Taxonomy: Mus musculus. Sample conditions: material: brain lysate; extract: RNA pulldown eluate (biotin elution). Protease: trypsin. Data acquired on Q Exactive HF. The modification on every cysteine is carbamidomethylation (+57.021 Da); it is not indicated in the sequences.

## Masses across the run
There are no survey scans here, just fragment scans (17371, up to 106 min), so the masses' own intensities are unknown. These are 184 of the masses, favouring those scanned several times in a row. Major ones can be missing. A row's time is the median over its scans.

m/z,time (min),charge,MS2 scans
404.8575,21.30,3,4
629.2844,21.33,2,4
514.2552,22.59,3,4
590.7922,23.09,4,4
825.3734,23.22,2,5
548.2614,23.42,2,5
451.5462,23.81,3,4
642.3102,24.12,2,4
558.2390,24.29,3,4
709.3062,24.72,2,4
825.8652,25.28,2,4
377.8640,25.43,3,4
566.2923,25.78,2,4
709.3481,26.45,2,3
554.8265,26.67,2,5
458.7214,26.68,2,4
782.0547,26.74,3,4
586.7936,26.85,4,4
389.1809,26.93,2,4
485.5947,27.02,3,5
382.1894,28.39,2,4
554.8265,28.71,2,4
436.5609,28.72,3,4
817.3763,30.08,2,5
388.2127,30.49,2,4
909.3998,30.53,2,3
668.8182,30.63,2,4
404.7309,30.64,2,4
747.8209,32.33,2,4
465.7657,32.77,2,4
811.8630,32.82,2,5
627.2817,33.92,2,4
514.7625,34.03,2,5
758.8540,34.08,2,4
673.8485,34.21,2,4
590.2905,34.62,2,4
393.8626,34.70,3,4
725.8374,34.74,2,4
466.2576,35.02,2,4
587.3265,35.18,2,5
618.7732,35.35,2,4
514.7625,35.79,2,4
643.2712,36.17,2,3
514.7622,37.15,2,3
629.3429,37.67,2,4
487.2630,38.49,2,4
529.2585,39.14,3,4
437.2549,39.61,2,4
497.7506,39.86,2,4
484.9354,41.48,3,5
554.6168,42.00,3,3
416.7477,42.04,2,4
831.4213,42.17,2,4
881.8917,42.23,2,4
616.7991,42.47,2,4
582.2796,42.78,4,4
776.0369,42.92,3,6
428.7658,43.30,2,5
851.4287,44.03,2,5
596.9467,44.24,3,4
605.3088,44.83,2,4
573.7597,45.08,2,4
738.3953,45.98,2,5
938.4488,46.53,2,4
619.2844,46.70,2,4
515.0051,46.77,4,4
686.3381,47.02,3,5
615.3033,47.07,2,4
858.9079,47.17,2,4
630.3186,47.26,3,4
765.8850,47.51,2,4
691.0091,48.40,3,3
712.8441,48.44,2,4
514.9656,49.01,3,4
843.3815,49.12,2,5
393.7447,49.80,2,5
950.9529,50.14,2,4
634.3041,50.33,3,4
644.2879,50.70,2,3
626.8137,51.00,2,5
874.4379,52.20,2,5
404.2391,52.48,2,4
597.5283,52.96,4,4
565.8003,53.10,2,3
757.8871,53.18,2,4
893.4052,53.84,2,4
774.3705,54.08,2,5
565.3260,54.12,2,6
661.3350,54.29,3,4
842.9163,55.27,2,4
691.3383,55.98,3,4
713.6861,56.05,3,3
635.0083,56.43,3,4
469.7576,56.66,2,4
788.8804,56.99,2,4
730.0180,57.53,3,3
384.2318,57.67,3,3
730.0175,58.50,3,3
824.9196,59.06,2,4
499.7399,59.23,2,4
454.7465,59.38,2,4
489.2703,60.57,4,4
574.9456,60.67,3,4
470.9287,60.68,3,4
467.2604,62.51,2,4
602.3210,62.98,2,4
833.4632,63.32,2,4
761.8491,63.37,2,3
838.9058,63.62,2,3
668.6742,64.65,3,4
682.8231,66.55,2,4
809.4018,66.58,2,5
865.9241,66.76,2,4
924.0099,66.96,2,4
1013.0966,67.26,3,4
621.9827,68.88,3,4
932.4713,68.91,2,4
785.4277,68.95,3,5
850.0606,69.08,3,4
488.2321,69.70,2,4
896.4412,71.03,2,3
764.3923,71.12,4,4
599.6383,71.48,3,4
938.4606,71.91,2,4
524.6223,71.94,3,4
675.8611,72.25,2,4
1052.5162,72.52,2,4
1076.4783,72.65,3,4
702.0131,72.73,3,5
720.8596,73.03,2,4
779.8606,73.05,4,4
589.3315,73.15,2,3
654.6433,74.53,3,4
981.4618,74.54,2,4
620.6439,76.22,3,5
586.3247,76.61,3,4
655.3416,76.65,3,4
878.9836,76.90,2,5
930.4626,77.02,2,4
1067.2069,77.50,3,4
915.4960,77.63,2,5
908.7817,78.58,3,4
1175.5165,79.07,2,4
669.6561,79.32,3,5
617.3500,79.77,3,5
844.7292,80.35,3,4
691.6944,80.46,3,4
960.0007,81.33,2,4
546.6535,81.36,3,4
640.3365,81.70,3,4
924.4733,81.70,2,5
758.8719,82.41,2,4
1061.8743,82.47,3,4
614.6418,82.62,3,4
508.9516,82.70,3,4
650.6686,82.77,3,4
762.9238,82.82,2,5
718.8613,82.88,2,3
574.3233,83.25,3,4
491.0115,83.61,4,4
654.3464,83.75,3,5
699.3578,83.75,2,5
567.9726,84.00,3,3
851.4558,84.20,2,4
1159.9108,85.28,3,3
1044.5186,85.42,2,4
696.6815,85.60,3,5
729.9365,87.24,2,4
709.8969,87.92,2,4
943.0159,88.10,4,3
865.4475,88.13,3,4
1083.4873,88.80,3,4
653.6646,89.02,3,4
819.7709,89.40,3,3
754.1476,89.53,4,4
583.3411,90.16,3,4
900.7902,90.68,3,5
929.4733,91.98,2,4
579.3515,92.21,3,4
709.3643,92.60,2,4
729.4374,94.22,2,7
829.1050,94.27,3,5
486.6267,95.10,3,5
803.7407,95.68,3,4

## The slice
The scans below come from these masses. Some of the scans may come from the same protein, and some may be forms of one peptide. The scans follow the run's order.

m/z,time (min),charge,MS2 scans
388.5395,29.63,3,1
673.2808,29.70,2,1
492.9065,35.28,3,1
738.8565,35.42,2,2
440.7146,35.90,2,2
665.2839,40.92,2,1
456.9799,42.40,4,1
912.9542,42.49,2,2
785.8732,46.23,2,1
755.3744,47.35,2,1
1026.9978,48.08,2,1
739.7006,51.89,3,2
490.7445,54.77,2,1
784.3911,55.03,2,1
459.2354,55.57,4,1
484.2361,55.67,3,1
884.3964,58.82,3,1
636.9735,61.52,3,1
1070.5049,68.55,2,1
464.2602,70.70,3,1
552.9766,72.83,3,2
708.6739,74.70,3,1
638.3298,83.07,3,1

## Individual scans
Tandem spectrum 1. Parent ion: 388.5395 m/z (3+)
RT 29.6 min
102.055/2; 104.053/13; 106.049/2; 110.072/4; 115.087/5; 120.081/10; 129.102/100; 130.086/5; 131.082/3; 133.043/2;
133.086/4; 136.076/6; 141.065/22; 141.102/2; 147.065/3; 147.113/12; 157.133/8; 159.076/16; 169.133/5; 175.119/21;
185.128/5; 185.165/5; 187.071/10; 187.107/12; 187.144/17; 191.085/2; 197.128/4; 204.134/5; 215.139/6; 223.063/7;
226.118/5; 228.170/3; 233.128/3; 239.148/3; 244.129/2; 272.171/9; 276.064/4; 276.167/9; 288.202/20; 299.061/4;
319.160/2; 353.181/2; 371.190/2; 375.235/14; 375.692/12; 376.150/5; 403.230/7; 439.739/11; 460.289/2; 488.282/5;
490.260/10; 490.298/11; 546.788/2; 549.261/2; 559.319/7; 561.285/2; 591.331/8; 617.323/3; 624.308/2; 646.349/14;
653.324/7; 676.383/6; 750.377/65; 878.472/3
Explained peaks:
- y1 +R, 175.12
- y2 +T, 276.17
- y3 +V, 375.24
- y4 +D, 490.26
- y5 +Y, 653.32
- y6 +P, 750.38
- y6^2, 375.69
- y7 +K, 878.47
- y7^2, 439.74
- y9^2 +DV, 546.79
- b2 +AD, 187.07
- a2, 159.08
- int PYD, 376.15
- imm Y, 136.08
Best hit: ADVKPYDVTR, probability 0.99
From: Supervillin (Svil, Q8K4L3)

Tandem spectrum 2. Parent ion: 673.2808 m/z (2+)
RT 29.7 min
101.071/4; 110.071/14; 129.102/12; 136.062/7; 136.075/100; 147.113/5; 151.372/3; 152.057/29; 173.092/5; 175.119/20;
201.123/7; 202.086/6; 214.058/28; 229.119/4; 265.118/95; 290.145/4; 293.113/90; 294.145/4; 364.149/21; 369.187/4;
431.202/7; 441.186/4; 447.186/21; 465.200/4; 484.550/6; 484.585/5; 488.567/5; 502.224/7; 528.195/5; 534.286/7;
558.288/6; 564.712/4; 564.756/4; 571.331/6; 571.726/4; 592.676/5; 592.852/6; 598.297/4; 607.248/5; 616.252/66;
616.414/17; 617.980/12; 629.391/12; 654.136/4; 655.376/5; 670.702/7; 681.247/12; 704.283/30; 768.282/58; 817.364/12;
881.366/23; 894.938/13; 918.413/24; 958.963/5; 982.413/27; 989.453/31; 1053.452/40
Explained peaks:
- y1 +R, 175.12
- y2 +D, 290.15
- y5 +DM[Oxidation]E, 681.25
- y6 +S, 768.28
- y7 +I, 881.37
- y7^2, 441.19
- y8 +T, 982.41
- y9 +A, 1053.45
- b2 +YE, 293.11
- b3 +A, 364.15
- b4 +T, 465.20
- y4-CH4SO, 502.22
- y6-CH4SO, 704.28
- y7-CH4SO, 817.36
- y8-CH4SO, 918.41
- y9-CH4SO, 989.45
- b4-H2O, 447.19
- a2, 265.12
- int AT, 173.09
- int IS, 201.12
- imm Y, 136.08
Best hit: YEATISDM[Oxidation]EDR, probability 0.99
From: Myosin-14 (Myh14, Q6URW6)

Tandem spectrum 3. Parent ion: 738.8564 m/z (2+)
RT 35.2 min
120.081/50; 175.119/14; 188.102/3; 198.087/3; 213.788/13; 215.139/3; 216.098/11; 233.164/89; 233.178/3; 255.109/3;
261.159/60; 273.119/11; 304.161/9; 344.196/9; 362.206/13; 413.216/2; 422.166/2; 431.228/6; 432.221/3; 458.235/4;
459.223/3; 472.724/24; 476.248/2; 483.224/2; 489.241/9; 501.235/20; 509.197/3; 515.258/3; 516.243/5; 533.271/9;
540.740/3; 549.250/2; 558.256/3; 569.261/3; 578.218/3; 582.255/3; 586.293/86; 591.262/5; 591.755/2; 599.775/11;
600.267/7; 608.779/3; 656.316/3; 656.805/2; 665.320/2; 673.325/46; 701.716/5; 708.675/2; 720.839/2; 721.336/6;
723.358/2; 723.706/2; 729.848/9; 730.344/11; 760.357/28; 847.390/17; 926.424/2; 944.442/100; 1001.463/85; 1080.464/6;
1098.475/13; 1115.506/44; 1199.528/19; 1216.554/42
Explained peaks:
- y1 +R, 175.12
- y2 +E, 304.16
- y3 +Q, 432.22
- y4 +G, 489.24
- y5 +P, 586.29
- y6 +S, 673.33
- y7 +S, 760.36
- y8 +S, 847.39
- y9 +P, 944.44
- y9^2, 472.72
- y10 +G, 1001.46
- y10^2, 501.24
- y11 +N, 1115.51
- y11^2, 558.26
- y12 +T, 1216.55
- y12^2, 608.78
- y13^2 +L, 665.32
- b2 +FL, 261.16
- b3 +T, 362.21
- b4 +N, 476.25
- b5 +G, 533.27
- y5-NH3, 569.26
- y9-H2O, 926.42
- y11-NH3, 1098.48
- y11-H2O^2, 549.25
- y12-NH3, 1199.53
- y12-H2O^2, 599.78
- y12-NH3^2, 600.27
- y13-H2O^2, 656.32
- y13-NH3^2, 656.81
- b3-H2O, 344.20
- b4-H2O, 458.24
- b4-NH3, 459.22
- b5-H2O, 515.26
- b5-NH3, 516.24
- a2, 233.16
- p-H2O^2, 729.85
- p-NH3^2, 730.34
- int TN-CO, 188.10
- int TN-H2O, 198.09
- int LT, 215.14
- int TN, 216.10
- int TNG-H2O, 255.11
- int TNG, 273.12
- imm F, 120.08
Best hit: FLTNGPSSSPGQER, probability 0.99
From: Myosin-14 (Myh14, Q6URW6)

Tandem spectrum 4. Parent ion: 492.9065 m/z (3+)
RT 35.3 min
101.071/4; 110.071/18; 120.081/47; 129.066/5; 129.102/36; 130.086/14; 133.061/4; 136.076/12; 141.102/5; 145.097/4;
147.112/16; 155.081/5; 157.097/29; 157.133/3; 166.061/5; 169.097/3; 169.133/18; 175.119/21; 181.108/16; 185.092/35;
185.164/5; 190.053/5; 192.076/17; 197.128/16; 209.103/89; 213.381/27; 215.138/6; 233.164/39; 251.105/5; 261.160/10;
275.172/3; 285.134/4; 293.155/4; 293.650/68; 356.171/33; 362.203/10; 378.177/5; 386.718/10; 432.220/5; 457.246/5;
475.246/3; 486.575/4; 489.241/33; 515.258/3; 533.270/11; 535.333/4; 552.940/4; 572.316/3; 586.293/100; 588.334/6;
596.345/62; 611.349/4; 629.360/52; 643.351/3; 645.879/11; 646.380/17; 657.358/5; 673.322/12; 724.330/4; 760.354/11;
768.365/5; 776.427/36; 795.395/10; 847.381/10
Same neutral mass as scan 3, at another charge and at about the same time. The peaks in common include that scan's b5, y1, y3, y4, y5, y6, y7 and y8.
Explained peaks:
- y1 +R, 175.12
- y3 +QE, 432.22
- y4 +G, 489.24
- y5 +P, 586.29
- y5^2, 293.65
- y6 +S, 673.32
- y7 +S, 760.35
- y8 +S, 847.38
- b2 +FL, 261.16
- b3 +T, 362.20
- b5 +NG, 533.27
- y5-NH3^2, 285.13
- b5-H2O, 515.26
- a2, 233.16
- imm Q, 101.07
- imm F, 120.08
Best hit: FLTNGPSSSPGQER, probability 0.99
From: Myosin-14 (Myh14, Q6URW6)

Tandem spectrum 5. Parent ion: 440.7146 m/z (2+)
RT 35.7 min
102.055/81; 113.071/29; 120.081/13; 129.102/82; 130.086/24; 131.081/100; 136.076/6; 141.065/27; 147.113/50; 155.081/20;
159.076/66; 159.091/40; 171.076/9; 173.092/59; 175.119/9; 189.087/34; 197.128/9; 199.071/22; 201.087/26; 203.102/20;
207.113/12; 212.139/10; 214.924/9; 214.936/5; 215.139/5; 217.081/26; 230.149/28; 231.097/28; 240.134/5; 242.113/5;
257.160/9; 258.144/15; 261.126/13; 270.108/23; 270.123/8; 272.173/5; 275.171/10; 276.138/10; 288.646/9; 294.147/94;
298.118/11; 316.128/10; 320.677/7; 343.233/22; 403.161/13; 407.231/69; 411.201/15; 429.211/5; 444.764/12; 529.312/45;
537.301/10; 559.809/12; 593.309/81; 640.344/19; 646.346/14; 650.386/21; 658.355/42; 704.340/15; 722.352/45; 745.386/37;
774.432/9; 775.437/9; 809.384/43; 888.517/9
Explained peaks:
- y1 +K, 147.11
- y2 +M[Oxidation], 294.15
- y3 +L, 407.23
- y4 +W, 593.31
- y5 +E, 722.35
- y6 +S, 809.38
- b2 +AS, 159.08
- y1-H2O, 129.10
- y1-NH3, 130.09
- y2-CH4SO, 230.15
- y2-H2O, 276.14
- y3-CH4SO, 343.23
- y4-CH4SO, 529.31
- y4-NH3^2, 288.65
- y5-CH4SO, 658.36
- y5-H2O, 704.34
- y6-CH4SO, 745.39
- b2-H2O, 141.07
- b3-H2O, 270.11
- a2, 131.08
- int SE-CO, 189.09
- int SE-H2O, 199.07
- int SE, 217.08
- int LM[Oxidation], 261.13
- int EW-H2O, 298.12
- int EW, 316.13
- int SEW, 403.16
- int EWL-H2O, 411.20
- int EWL, 429.21
- imm E, 102.06
- imm W, 159.09
Best hit: ASEWLM[Oxidation]K, probability 0.99
From: Myosin-14 (Myh14, Q6URW6)

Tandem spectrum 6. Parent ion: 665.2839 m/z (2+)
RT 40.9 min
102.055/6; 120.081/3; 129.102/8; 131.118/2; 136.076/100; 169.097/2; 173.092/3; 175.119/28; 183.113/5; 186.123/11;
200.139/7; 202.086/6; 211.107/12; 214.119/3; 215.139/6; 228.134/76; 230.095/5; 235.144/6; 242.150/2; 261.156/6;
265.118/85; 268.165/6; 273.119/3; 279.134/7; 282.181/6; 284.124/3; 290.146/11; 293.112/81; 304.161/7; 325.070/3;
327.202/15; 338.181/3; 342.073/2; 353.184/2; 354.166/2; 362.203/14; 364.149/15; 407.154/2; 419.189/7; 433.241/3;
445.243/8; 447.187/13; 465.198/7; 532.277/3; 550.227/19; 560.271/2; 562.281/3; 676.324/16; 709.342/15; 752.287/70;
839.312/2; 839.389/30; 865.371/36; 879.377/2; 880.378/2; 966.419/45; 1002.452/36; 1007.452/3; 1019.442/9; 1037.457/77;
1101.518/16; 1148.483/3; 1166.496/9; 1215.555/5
Relative to scan 2, this peptide measures about 15.99 Da lighter. The peaks in common include scan 2's b2, b3, b4, y1 and y2. Shifted by that mass: that scan's y6 to 752.29, y7 to 865.37, y8 to 966.42, y9 to 1037.46.
Explained peaks:
- y1 +R, 175.12
- y2 +D, 290.15
- y3 +E, 419.19
- y4 +M, 550.23
- y6 +SD, 752.29
- y7 +I, 865.37
- y8 +T, 966.42
- y9 +A, 1037.46
- y10 +E, 1166.50
- b2 +YE, 293.11
- b3 +A, 364.15
- b4 +T, 465.20
- y2-NH3, 273.12
- y9-H2O, 1019.44
- y10-H2O, 1148.48
- b4-H2O, 447.19
- b5-H2O, 560.27
- a2, 265.12
- int AT, 173.09
- int TI, 215.14
- imm E, 102.06
- imm Y, 136.08
Best hit: YEATISDMEDR, probability 0.99
From: Myosin-14 (Myh14, Q6URW6)
Probably co-isolated: INVYYNEATGGK (2+), giving b2 228.13, y3 261.16, b3 327.20, y4 362.20, y5 433.24, y6 562.28, y7 676.32, y8 839.39, y9 1002.45, y10 1101.52, y11 1215.56

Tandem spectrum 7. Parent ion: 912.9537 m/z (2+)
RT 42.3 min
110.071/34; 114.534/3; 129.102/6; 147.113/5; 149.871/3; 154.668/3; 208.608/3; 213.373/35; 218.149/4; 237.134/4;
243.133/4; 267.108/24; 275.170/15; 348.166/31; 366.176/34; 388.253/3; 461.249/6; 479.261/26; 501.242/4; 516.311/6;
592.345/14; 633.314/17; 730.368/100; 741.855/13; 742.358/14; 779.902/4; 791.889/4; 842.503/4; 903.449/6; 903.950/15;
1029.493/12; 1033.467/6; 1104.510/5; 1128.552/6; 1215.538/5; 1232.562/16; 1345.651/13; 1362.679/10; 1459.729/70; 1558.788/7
Explained peaks:
- y9, 1029.49
- y11^2 +HV, 633.31
- y12 +P, 1362.68
- y13 +P, 1459.73
- y13^2, 730.37
- y14 +V, 1558.79
- y14^2, 779.90
- b2 +HE, 267.11
- b3 +V, 366.18
- y12-NH3, 1345.65
- b3-H2O, 348.17
- p-H2O^2, 903.95
- int HV, 237.13
- imm H, 110.07
Best hit: HEVPPHVYAVTEGAYR, probability 0.90
From: Myosin-14 (Myh14, Q6URW6)

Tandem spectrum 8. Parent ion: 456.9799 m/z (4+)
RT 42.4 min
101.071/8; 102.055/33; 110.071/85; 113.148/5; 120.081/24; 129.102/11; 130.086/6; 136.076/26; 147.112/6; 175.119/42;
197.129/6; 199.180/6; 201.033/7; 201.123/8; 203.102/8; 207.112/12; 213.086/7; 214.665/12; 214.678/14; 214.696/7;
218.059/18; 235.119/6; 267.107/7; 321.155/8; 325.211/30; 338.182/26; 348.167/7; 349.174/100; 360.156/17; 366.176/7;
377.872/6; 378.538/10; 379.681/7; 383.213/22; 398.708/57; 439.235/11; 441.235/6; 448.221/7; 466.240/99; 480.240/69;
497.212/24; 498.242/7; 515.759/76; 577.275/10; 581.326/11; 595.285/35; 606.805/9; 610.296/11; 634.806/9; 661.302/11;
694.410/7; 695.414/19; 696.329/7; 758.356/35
Explained peaks:
- y1 +R, 175.12
- y2 +Y, 338.18
- y4 +GA, 466.24
- y5 +E, 595.29
- y6 +T, 696.33
- b2 +HE, 267.11
- b3 +V, 366.18
- b6^2 +PPH, 349.17
- b7^2 +V, 398.71
- b8^2 +Y, 480.24
- b9^2 +A, 515.76
- y2-NH3, 321.16
- y5-H2O, 577.28
- b3-H2O, 348.17
- b11-H2O^2, 606.81
- int VP, 197.13
- int VT, 201.12
- int PH, 235.12
- imm E, 102.06
- imm H, 110.07
- imm Y, 136.08
Best hit: HEVPPHVYAVTEGAYR, probability 0.99
From: Myosin-14 (Myh14, Q6URW6)

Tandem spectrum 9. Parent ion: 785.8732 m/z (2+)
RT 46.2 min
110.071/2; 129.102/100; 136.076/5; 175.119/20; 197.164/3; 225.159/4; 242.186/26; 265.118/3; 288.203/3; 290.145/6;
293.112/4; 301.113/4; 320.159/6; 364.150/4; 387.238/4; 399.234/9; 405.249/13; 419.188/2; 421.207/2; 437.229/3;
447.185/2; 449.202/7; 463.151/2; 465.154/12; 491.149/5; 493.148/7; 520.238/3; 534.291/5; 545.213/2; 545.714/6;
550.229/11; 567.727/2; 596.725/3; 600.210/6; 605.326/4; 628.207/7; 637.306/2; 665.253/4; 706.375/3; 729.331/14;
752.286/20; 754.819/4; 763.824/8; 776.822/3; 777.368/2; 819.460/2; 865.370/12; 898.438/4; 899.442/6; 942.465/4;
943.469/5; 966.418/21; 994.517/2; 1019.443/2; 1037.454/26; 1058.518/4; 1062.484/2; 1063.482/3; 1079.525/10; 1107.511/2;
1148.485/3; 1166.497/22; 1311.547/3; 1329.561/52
Relative to scan 6, the neutral mass is about 241.18 Da heavier. The peaks in common include scan 6's y2, y3, y4, y6, y7, y8, y9 and y10. Moved by the same mass: scan 6's b2 to 534.29 (b4 here), b3 to 605.33 (b5 here), b4 to 706.38 (b6 here).
Explained peaks:
- y1 +R, 175.12
- y2 +D, 290.15
- y3 +E, 419.19
- y4 +M, 550.23
- y5 +D, 665.25
- y6 +S, 752.29
- y7 +I, 865.37
- y8 +T, 966.42
- y9 +A, 1037.45
- y10 +E, 1166.50
- y11 +Y, 1329.56
- y12^2 +K, 729.33
- b2 +LK, 242.19
- b3 +Y, 405.25
- b4 +E, 534.29
- b5 +A, 605.33
- b6 +T, 706.38
- b7 +I, 819.46
- y9-H2O, 1019.44
- y10-H2O, 1148.49
- y11-H2O, 1311.55
- b2-NH3, 225.16
- b3-H2O, 387.24
- int YE-CO, 265.12
- int YE, 293.11
- int YEA, 364.15
- int KYE, 421.21
- int SDME, 463.15
- imm Y, 136.08
Best hit: LKYEATISDMEDR, probability 0.99
From: Myosin-14 (Myh14, Q6URW6)

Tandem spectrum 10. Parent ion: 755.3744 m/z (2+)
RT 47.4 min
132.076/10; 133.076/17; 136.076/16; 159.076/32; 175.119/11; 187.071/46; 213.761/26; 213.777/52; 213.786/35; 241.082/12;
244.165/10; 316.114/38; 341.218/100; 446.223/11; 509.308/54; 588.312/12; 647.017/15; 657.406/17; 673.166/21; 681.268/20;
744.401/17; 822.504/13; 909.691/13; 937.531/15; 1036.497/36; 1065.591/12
Explained peaks:
- y2 +PK, 244.17
- y3 +P, 341.22
- y5 +PA, 509.31
- y8 +TVL, 822.50
- y9 +D, 937.53
- y10 +Q, 1065.59
- b2 +DA, 187.07
- b3 +E, 316.11
- a2, 159.08
Best hit: DAEEQDTVLPAPPK, probability 0.99
From: Centriole, cilia and spindle-associated protein (Ccsap, Q8QZT2)

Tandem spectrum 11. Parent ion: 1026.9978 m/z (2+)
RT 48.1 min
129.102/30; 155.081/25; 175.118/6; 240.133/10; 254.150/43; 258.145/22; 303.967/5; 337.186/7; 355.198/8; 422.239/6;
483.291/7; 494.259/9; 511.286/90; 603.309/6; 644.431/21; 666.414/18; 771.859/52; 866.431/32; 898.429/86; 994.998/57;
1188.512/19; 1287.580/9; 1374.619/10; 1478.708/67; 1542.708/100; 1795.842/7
Explained peaks:
- y1 +R, 175.12
- y5, 603.31
- y10, 1188.51
- y11 +V, 1287.58
- y12 +S, 1374.62
- y14 +PA, 1542.71
- y14^2, 771.86
- y17 +PGV, 1795.84
- y17^2, 898.43
- b2 +KE, 258.15
- b3 +P, 355.20
- b5 +GV, 511.29
- y14-CH4SO, 1478.71
- y17-CH4SO^2, 866.43
- b2-H2O, 240.13
- b3-H2O, 337.19
- b5-NH3, 494.26
- a5, 483.29
- p-CH4SO^2, 995.00
- int PG, 155.08
- int PGV, 254.15
- int PGVPA, 422.24
Best hit: KEPGVPASVSTM[Oxidation]SYGELER, probability 0.90
From: Myosin-14 (Myh14, Q6URW6)

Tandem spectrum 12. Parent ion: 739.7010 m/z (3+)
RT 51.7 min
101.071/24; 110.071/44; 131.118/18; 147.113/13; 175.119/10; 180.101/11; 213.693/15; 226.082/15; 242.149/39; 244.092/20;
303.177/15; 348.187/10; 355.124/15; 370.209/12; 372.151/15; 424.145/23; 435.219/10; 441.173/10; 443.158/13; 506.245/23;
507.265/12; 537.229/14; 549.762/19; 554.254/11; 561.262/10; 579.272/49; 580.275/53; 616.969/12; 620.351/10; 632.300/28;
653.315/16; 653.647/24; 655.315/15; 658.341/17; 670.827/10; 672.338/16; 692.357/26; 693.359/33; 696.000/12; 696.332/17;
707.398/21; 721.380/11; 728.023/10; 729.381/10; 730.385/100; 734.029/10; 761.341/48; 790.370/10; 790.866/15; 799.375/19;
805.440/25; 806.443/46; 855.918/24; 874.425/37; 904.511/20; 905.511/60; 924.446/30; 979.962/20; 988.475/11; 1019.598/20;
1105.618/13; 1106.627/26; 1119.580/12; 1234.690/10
Explained peaks:
- y1 +R, 175.12
- y3 +GA, 303.18
- y5 +EE, 561.26
- y6 +A, 632.30
- y7 +E, 761.34
- y8 +L, 874.43
- y9^2 +H, 506.25
- y10^2 +S, 549.76
- y12^2 +LE, 670.83
- y14^2 +QE, 799.38
- y15^2 +I, 855.92
- y16^2 +H, 924.45
- y17^2 +Q, 988.48
- b2 +LQ, 242.15
- b3 +Q, 370.21
- b4 +H, 507.27
- b5 +I, 620.35
- b9, 1119.58
- b11^2 +SH, 672.34
- y14-H2O^2, 790.37
- y14-NH3^2, 790.87
- y17-NH3^2, 979.96
- p-NH3^3, 734.03
- imm Q, 101.07
- imm H, 110.07
Best hit: LQQHIQELESHLEAEEGAR, probability 0.99
From: Myosin-14 (Myh14, Q6URW6)
Probably co-isolated: QDQSIVLLGSSGSGK (2+), giving y1 147.11, b2 244.09, y4 348.19, b3 372.15, y5 435.22, y7 579.27, y8 692.36, y9 805.44, y10 904.51

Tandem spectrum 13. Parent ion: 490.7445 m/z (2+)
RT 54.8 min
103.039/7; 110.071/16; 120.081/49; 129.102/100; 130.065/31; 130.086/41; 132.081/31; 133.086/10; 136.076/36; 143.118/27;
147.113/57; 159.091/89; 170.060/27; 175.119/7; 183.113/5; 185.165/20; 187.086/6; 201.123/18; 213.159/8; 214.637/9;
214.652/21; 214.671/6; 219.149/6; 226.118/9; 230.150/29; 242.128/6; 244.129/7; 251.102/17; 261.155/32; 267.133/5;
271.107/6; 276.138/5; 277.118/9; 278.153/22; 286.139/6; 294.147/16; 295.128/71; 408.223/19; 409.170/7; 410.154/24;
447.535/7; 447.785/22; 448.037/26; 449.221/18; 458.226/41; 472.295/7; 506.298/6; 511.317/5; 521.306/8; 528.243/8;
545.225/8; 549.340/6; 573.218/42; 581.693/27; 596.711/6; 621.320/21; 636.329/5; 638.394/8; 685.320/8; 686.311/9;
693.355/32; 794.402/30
Explained peaks:
- y1 +K, 147.11
- y2 +N, 261.16
- y3 +F, 408.22
- y4 +L, 521.31
- y5 +D, 636.33
- y6 +G, 693.36
- y7 +T, 794.40
- y1-H2O, 129.10
- y1-NH3, 130.09
- y2-NH3, 244.13
- int GDL, 286.14
- imm F, 120.08
- imm W, 159.09
Best hit: WTGDLFNK, probability 0.99
From: H(+)/Cl(-) exchange transporter 6 (Clcn6, O35454)

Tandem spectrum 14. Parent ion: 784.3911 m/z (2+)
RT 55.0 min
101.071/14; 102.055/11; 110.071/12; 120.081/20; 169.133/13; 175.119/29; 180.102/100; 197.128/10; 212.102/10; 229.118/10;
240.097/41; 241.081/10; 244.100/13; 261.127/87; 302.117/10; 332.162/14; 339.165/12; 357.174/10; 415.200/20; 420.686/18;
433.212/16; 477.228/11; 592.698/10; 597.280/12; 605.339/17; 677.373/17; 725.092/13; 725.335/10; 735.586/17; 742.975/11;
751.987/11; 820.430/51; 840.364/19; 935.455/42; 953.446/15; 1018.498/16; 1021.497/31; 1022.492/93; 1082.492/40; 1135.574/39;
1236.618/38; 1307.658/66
Explained peaks:
- y1 +R, 175.12
- y5, 605.34
- y7 +TN, 820.43
- y8 +N[Deamidated], 935.46
- y9 +S, 1022.49
- y10 +L, 1135.57
- y11 +T, 1236.62
- y12 +A, 1307.66
- b2 +LM[Oxidation], 261.13
- b3 +A, 332.16
- b4 +T, 433.21
- b2-CH4SO, 197.13
- b4-H2O, 415.20
- int NP, 212.10
- imm F, 120.08
Best hit: LM[Oxidation]ATLSN[Deamidated]TNPSFVR, probability 0.98
From: Myosin-14 (Myh14, Q6URW6)

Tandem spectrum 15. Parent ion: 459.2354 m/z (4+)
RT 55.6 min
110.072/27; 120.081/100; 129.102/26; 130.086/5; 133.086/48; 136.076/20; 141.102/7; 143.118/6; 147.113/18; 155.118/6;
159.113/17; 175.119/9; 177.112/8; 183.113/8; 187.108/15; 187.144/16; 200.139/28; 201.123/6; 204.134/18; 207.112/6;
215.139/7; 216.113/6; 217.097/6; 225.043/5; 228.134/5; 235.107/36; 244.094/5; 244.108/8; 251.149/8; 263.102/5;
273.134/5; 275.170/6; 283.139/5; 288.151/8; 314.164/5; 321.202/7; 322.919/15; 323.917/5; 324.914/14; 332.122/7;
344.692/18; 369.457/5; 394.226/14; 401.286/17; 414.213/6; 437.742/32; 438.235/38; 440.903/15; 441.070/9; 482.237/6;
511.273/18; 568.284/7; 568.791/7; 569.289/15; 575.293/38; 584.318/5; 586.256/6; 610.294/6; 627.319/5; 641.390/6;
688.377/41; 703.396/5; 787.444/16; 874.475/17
Explained peaks:
- y1 +K, 147.11
- y2 +G, 204.13
- y3 +A, 275.17
- y4 +Y, 438.24
- y5 +H, 575.29
- y5^2, 288.15
- y6 +L, 688.38
- y6^2, 344.69
- y7 +V, 787.44
- y7^2, 394.23
- y8 +S, 874.48
- y8^2, 437.74
- y9^2 +F, 511.27
- y10^2 +D, 568.79
- b2 +NL, 228.13
- b5 +RDQ, 627.32
- b5^2, 314.16
- y1-H2O, 129.10
- y1-NH3, 130.09
- y2-NH3, 187.11
- b4-NH3, 482.24
- b5-NH3, 610.29
- a2, 200.14
- int FS-CO, 207.11
- int FS-H2O, 217.10
- int FS, 235.11
- int DQ, 244.09
- int LH, 251.15
- int DF, 263.10
- int LHY, 414.21
- imm H, 110.07
- imm F, 120.08
- imm Y, 136.08
Best hit: NLRDQADFSVLHYAGK, probability 0.99
From: Myosin-14 (Myh14, Q6URW6)

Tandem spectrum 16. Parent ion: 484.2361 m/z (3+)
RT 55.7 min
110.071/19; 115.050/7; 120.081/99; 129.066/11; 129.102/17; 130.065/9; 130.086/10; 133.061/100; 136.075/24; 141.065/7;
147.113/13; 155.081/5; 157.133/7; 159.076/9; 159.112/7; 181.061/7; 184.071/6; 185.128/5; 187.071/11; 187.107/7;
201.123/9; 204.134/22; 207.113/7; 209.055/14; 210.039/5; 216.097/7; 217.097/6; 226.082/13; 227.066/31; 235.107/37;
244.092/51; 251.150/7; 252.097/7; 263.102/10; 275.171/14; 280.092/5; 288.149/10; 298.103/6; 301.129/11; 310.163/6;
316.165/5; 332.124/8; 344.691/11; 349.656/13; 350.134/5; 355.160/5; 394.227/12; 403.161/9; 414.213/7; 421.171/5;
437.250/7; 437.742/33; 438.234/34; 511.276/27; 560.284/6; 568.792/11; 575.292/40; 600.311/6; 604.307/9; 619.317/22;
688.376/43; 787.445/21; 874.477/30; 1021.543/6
Relative to scan 15, this peptide measures about 383.23 Da lighter. Shared peaks include scan 15's y6, y6^2, y7, y7^2, y8, y8^2, y9^2 and y10^2. Shifted by that mass: scan 15's b5 to 244.09 (b2 here).
Explained peaks:
- y1 +K, 147.11
- y2 +G, 204.13
- y3 +A, 275.17
- y4 +Y, 438.23
- y5 +H, 575.29
- y5^2, 288.15
- y6 +L, 688.38
- y6^2, 344.69
- y7 +V, 787.45
- y7^2, 394.23
- y8 +S, 874.48
- y8^2, 437.74
- y9 +F, 1021.54
- y9^2, 511.28
- y10^2 +D, 568.79
- y11^2 +A, 604.31
- b2 +DQ, 244.09
- y1-H2O, 129.10
- y1-NH3, 130.09
- y2-NH3, 187.11
- b2-H2O, 226.08
- b2-NH3, 227.07
- b3-NH3, 298.10
- a2, 216.10
- int AG, 129.07
- int AD-CO, 159.08
- int AD, 187.07
- int FS-CO, 207.11
- int FS-H2O, 217.10
- int FS, 235.11
- int LH, 251.15
- int DF, 263.10
- int HY, 301.13
- int DFS-H2O, 332.12
- int DFS, 350.13
- int LHY, 414.21
- int ADFS, 421.17
- int SVLH, 437.25
- imm H, 110.07
- imm F, 120.08
- imm Y, 136.08
Best hit: DQADFSVLHYAGK, probability 0.99
From: Myosin-14 (Myh14, Q6URW6)

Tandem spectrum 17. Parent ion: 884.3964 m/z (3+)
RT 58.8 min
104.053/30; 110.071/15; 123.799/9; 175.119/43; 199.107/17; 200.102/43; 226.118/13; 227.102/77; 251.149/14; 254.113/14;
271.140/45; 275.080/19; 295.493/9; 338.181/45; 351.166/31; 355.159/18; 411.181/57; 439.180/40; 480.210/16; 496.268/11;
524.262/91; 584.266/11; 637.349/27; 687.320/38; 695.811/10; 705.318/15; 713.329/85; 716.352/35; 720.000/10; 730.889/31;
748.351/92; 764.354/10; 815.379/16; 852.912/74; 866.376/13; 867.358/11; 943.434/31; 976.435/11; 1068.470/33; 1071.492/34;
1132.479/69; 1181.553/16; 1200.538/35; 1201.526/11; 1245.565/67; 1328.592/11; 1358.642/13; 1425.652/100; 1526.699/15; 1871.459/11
Explained peaks:
- y1 +R, 175.12
- y2 +Y, 338.18
- y3 +W, 524.26
- y4 +Y, 687.32
- y5 +Q, 815.38
- y6 +Q, 943.43
- y7 +Q, 1071.49
- y8 +E, 1200.54
- y9 +Q, 1328.59
- y10 +P, 1425.65
- y10^2, 713.33
- y11 +T, 1526.70
- b2 +QA, 200.10
- b3 +A, 271.14
- b3-NH3, 254.11
- b4-NH3, 351.17
- b5-NH3, 480.21
- b10-H2O, 976.44
- int TP, 199.11
- int PQ, 226.12
- int PE, 227.10
- int PQE, 355.16
- int PEPD, 439.18
- imm M, 104.05
Best hit: QAAPEPDPSTMTPQEQQQYWYR, probability 0.99
From: YLP motif-containing protein 1 (Ylpm1, Q9R0I7)

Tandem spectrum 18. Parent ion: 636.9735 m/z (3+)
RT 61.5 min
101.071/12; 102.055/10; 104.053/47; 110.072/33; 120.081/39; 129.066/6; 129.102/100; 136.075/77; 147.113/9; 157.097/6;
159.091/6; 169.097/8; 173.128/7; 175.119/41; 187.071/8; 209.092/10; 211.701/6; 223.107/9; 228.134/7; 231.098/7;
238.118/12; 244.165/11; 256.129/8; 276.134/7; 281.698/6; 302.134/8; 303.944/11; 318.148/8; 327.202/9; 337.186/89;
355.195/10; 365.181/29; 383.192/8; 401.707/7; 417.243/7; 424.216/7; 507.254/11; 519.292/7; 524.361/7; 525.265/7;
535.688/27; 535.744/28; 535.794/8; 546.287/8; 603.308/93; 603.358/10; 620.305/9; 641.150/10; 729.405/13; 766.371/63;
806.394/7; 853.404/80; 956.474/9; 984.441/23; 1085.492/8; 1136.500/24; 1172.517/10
Explained peaks:
- y1 +R, 175.12
- y3 +LE, 417.24
- y4 +E, 546.29
- y5 +G, 603.31
- y6 +Y, 766.37
- y7 +S, 853.40
- y8 +M, 984.44
- y9 +T, 1085.49
- y10 +S, 1172.52
- b4, 383.19
- b2-H2O, 209.09
- b4-H2O, 365.18
- b7-H2O, 620.31
- b9-H2O, 806.39
- a1, 102.06
- a3, 256.13
- a4, 355.20
- int GV-CO, 129.10
- int GV, 157.10
- int PA, 169.10
- int GE, 187.07
- imm M, 104.05
- imm Y, 136.08
Best hit: EPGVPASVSTMSYGELER, probability 0.99
From: Myosin-14 (Myh14, Q6URW6)

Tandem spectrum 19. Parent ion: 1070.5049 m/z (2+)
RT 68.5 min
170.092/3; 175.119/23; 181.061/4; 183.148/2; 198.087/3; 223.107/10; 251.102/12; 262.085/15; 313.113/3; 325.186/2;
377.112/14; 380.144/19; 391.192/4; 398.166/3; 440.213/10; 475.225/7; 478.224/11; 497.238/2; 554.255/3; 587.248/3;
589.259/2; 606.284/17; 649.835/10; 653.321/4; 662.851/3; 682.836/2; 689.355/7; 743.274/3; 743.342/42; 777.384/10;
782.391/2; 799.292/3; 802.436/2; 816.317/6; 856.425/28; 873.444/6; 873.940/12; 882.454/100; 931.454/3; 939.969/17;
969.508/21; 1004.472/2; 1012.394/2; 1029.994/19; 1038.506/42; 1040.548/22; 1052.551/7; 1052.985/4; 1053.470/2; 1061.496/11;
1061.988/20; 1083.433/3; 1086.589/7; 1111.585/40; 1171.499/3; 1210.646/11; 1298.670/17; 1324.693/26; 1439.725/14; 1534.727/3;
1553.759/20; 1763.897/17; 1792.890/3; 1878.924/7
Explained peaks:
- y1 +R, 175.12
- y3 +TD, 391.19
- y4 +S, 478.22
- y5 +Q, 606.28
- y6 +H, 743.34
- y7 +L, 856.43
- y8 +L, 969.51
- y9 +A, 1040.55
- y10 +A, 1111.59
- y11 +V, 1210.65
- y12 +N, 1324.69
- y12^2, 662.85
- y13 +D, 1439.73
- y14 +N, 1553.76
- y14^2, 777.38
- y16 +PL, 1763.90
- y16^2, 882.45
- y17 +D, 1878.92
- y17^2, 939.97
- b2 +NM[Oxidation], 262.09
- b3 +D, 377.11
- b5 +PL, 587.25
- b7 +ND, 816.32
- b11, 1171.50
- b14 +LLH, 1534.73
- y5-NH3, 589.26
- y16-H2O^2, 873.44
- y16-NH3^2, 873.94
- y17-NH3^2, 931.45
- y18-H2O^2, 1004.47
- b2-CH4SO, 198.09
- b3-CH4SO, 313.11
- b7-NH3, 799.29
- b9-NH3, 1012.39
- b10-NH3, 1083.43
- p-CH4SO^2, 1038.51
- p-H2O^2, 1061.50
- p-NH3^2, 1061.99
- int PLN, 325.19
- int DPLN, 440.21
- int PLNDN, 554.26
- int PLNDNV, 653.32
Best hit: NM[Oxidation]DPLNDNVAALLHQSTDR, probability 0.99
From: Myosin-14 (Myh14, Q6URW6)

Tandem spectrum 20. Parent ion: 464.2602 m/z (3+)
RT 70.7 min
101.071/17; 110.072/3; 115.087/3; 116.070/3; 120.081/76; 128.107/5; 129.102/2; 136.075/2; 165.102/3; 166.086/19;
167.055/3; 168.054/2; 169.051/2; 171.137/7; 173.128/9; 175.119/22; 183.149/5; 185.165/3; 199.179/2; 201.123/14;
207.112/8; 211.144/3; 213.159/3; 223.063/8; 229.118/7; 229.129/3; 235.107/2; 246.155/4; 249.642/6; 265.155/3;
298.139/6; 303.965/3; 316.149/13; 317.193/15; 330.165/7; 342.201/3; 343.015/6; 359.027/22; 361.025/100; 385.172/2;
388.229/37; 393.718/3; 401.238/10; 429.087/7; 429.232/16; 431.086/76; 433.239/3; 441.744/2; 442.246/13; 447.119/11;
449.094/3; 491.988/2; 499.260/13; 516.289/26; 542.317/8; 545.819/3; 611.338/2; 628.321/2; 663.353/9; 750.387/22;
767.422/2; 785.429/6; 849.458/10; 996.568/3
Explained peaks:
- y1 +R, 175.12
- y2 +A, 246.16
- y3 +A, 317.19
- y4 +A, 388.23
- y5 +Q, 516.29
- y6 +F, 663.35
- y7 +S, 750.39
- y8 +V, 849.46
- b2 +VT, 201.12
- b3 +D, 316.15
- b4 +I, 429.23
- b5 +I, 542.32
- y2-NH3, 229.13
- y5-NH3, 499.26
- b3-H2O, 298.14
- a2, 173.13
- a4, 401.24
- int IV-CO, 185.17
- int SF-CO, 207.11
- int IV, 213.16
- int DI, 229.12
- int SF, 235.11
- int TDI, 330.17
- int DII, 342.20
- imm Q, 101.07
- imm F, 120.08
Best hit: VTDIIVSFQAAAR, probability 0.99
From: Myosin-14 (Myh14, Q6URW6)

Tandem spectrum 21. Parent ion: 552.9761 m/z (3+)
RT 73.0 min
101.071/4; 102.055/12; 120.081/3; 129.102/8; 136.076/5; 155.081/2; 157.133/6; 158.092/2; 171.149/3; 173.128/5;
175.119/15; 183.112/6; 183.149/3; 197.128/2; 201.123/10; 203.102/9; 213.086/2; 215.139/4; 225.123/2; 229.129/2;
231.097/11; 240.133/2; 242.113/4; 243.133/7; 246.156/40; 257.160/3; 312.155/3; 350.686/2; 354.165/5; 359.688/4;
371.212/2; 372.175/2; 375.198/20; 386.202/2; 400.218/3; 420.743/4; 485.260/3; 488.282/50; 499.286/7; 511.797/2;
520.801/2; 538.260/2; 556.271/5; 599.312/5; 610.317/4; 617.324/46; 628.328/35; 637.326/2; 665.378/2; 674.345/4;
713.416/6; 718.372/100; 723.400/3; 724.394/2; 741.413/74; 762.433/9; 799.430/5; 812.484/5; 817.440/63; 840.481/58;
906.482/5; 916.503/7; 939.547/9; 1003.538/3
Explained peaks:
- y1 +R, 175.12
- y2 +A, 246.16
- y3 +E, 375.20
- y4 +L, 488.28
- y5 +E, 617.32
- y6 +T, 718.37
- y6^2, 359.69
- y7 +V, 817.44
- y8 +V, 916.50
- b2 +KQ, 257.16
- b3 +E, 386.20
- b4 +L, 499.29
- b5 +E, 628.33
- b6 +L, 741.41
- b6^2, 371.21
- b7 +V, 840.48
- b7^2, 420.74
- b8 +V, 939.55
- b9^2 +T, 520.80
- y1-NH3, 158.09
- y2-NH3, 229.13
- y5-H2O, 599.31
- y6-H2O^2, 350.69
- y7-H2O, 799.43
- y7-H2O^2, 400.22
- b2-NH3, 240.13
- b2-H2O^2, 120.08
- b5-H2O, 610.32
- b6-H2O, 723.40
- b9-H2O^2, 511.80
- a6, 713.42
- a7, 812.48
- int VT-CO, 173.13
- int VT-H2O, 183.11
- int VT, 201.12
- int TE-CO, 203.10
- int TE-H2O, 213.09
- int EL-CO, 215.14
- int EL-H2O, 225.12
- int TE, 231.10
- int EL, 243.13
- int ELE-H2O, 354.17
- int ELE, 372.18
- int ELEL, 485.26
- imm Q, 101.07
- imm E, 102.06
Best hit: KQELELVVTELEAR, probability 0.99
From: Myosin-14 (Myh14, Q6URW6)
Probably co-isolated: QVQAEVPGSPIFVMR (3+), giving b5 556.27, y5 665.38, y6 762.43, y8 906.48, y9 1003.54

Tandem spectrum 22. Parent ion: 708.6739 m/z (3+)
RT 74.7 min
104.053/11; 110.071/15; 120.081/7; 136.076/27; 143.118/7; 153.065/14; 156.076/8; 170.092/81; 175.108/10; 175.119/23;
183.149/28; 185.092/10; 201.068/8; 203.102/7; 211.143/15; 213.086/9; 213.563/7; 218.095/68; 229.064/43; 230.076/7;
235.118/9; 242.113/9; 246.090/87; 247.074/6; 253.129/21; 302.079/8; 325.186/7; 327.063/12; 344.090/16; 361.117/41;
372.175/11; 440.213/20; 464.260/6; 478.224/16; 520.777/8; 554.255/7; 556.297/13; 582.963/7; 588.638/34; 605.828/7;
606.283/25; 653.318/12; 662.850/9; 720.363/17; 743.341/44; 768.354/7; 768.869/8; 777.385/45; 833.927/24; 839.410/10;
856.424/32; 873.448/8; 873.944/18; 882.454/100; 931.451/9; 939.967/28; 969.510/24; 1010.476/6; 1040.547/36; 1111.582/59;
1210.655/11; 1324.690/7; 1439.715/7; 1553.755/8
Relative to scan 19, the neutral mass is about 16.00 Da lighter. Recurring here: that scan's y11, y12, y12^2, y13, y14, y14^2, y16^2 and y17^2. Shifted by that mass: scan 19's b2 to 246.09, b3 to 361.12.
Explained peaks:
- y1 +R, 175.12
- y4 +STD, 478.22
- y5 +Q, 606.28
- y6 +H, 743.34
- y6^2, 372.18
- y7 +L, 856.42
- y8 +L, 969.51
- y9 +A, 1040.55
- y9^2, 520.78
- y10 +A, 1111.58
- y10^2, 556.30
- y11 +V, 1210.66
- y11^2, 605.83
- y12 +N, 1324.69
- y12^2, 662.85
- y13 +D, 1439.72
- y13^2, 720.36
- y14 +N, 1553.76
- y14^2, 777.39
- y15^2 +L, 833.93
- y16^2 +P, 882.45
- y16^3, 588.64
- y17^2 +D, 939.97
- b2 +NM, 246.09
- b3 +D, 361.12
- y14-NH3^2, 768.87
- y16-H2O^2, 873.45
- y16-NH3^2, 873.94
- y17-NH3^2, 931.45
- b2-NH3, 229.06
- b3-NH3, 344.09
- a2, 218.10
- int PL-CO, 183.15
- int DP-CO, 185.09
- int PL, 211.14
- int DP, 213.09
- int ND, 230.08
- int MD, 247.07
- int PLN, 325.19
- int DPLN, 440.21
- int PLNDN, 554.26
- imm M, 104.05
- imm H, 110.07
Best hit: NMDPLNDNVAALLHQSTDR, probability 0.99
From: Myosin-14 (Myh14, Q6URW6)

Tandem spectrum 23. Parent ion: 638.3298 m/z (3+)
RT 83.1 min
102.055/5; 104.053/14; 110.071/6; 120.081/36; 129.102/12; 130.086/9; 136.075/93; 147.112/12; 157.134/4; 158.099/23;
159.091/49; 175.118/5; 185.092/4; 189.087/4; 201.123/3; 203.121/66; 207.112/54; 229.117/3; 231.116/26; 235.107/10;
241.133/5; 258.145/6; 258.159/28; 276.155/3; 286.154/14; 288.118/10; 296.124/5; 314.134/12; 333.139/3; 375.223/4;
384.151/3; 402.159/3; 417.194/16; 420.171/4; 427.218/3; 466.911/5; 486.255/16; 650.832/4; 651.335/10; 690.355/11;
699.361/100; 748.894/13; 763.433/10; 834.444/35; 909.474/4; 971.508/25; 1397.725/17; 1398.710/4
Explained peaks:
- y1 +R, 175.12
- y8, 834.44
- y9 +H, 971.51
- y9^2, 486.26
- y12^2 +SEL, 650.83
- y13 +P, 1397.73
- y13^2, 699.36
- y14^2 +V, 748.89
- b2 +MV, 231.12
- b3 +W, 417.19
- y13-H2O^2, 690.36
- a2, 203.12
- int PS, 185.09
- int VW-CO, 258.16
- int VW, 286.15
- int PSE-H2O, 296.12
- int PSE, 314.13
- int PSEL, 427.22
- imm E, 102.06
- imm M, 104.05
- imm H, 110.07
- imm F, 120.08
- imm W, 159.09
Best hit: MVWVPSELHGFEAAALR, probability 0.90
From: Myosin-14 (Myh14, Q6URW6)

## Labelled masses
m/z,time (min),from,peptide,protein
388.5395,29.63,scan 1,ADVKPYDVTR,Svil
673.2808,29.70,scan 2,YEATISDM[Oxidation]EDR,Myh14
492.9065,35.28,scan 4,FLTNGPSSSPGQER,Myh14
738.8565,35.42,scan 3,FLTNGPSSSPGQER,Myh14
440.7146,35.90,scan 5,ASEWLM[Oxidation]K,Myh14
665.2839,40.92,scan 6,YEATISDMEDR,Myh14
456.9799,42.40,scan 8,HEVPPHVYAVTEGAYR,Myh14
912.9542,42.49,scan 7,HEVPPHVYAVTEGAYR,Myh14
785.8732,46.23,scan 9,LKYEATISDMEDR,Myh14
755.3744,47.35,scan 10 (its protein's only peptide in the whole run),DAEEQDTVLPAPPK,Ccsap (rests on one peptide)
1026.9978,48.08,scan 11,KEPGVPASVSTM[Oxidation]SYGELER,Myh14
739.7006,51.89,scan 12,LQQHIQELESHLEAEEGAR,Myh14
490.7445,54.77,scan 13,WTGDLFNK,Clcn6
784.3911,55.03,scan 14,LM[Oxidation]ATLSN[Deamidated]TNPSFVR,Myh14
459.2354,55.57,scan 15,NLRDQADFSVLHYAGK,Myh14
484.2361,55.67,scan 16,DQADFSVLHYAGK,Myh14
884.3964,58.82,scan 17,QAAPEPDPSTMTPQEQQQYWYR,Ylpm1
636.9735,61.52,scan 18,EPGVPASVSTMSYGELER,Myh14
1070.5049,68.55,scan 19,NM[Oxidation]DPLNDNVAALLHQSTDR,Myh14
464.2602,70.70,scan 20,VTDIIVSFQAAAR,Myh14
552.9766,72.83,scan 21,KQELELVVTELEAR,Myh14
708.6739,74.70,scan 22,NMDPLNDNVAALLHQSTDR,Myh14
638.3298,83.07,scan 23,MVWVPSELHGFEAAALR,Myh14

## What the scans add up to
- Scans 2, 3, 4, 5, 6, 7, 8, 9, 11, 12, 14, 15, 16, 18, 19, 20, 21, 22 and 23: 15 peptides of Myosin-14 (Myh14, Q6URW6). These scans cover residues 51-67, 164-179, 222-240, 333-346, 591-606, 611-636, 685-698, 807-819, 938-951, 969-987 and 1051-1063 of its 2000 residues.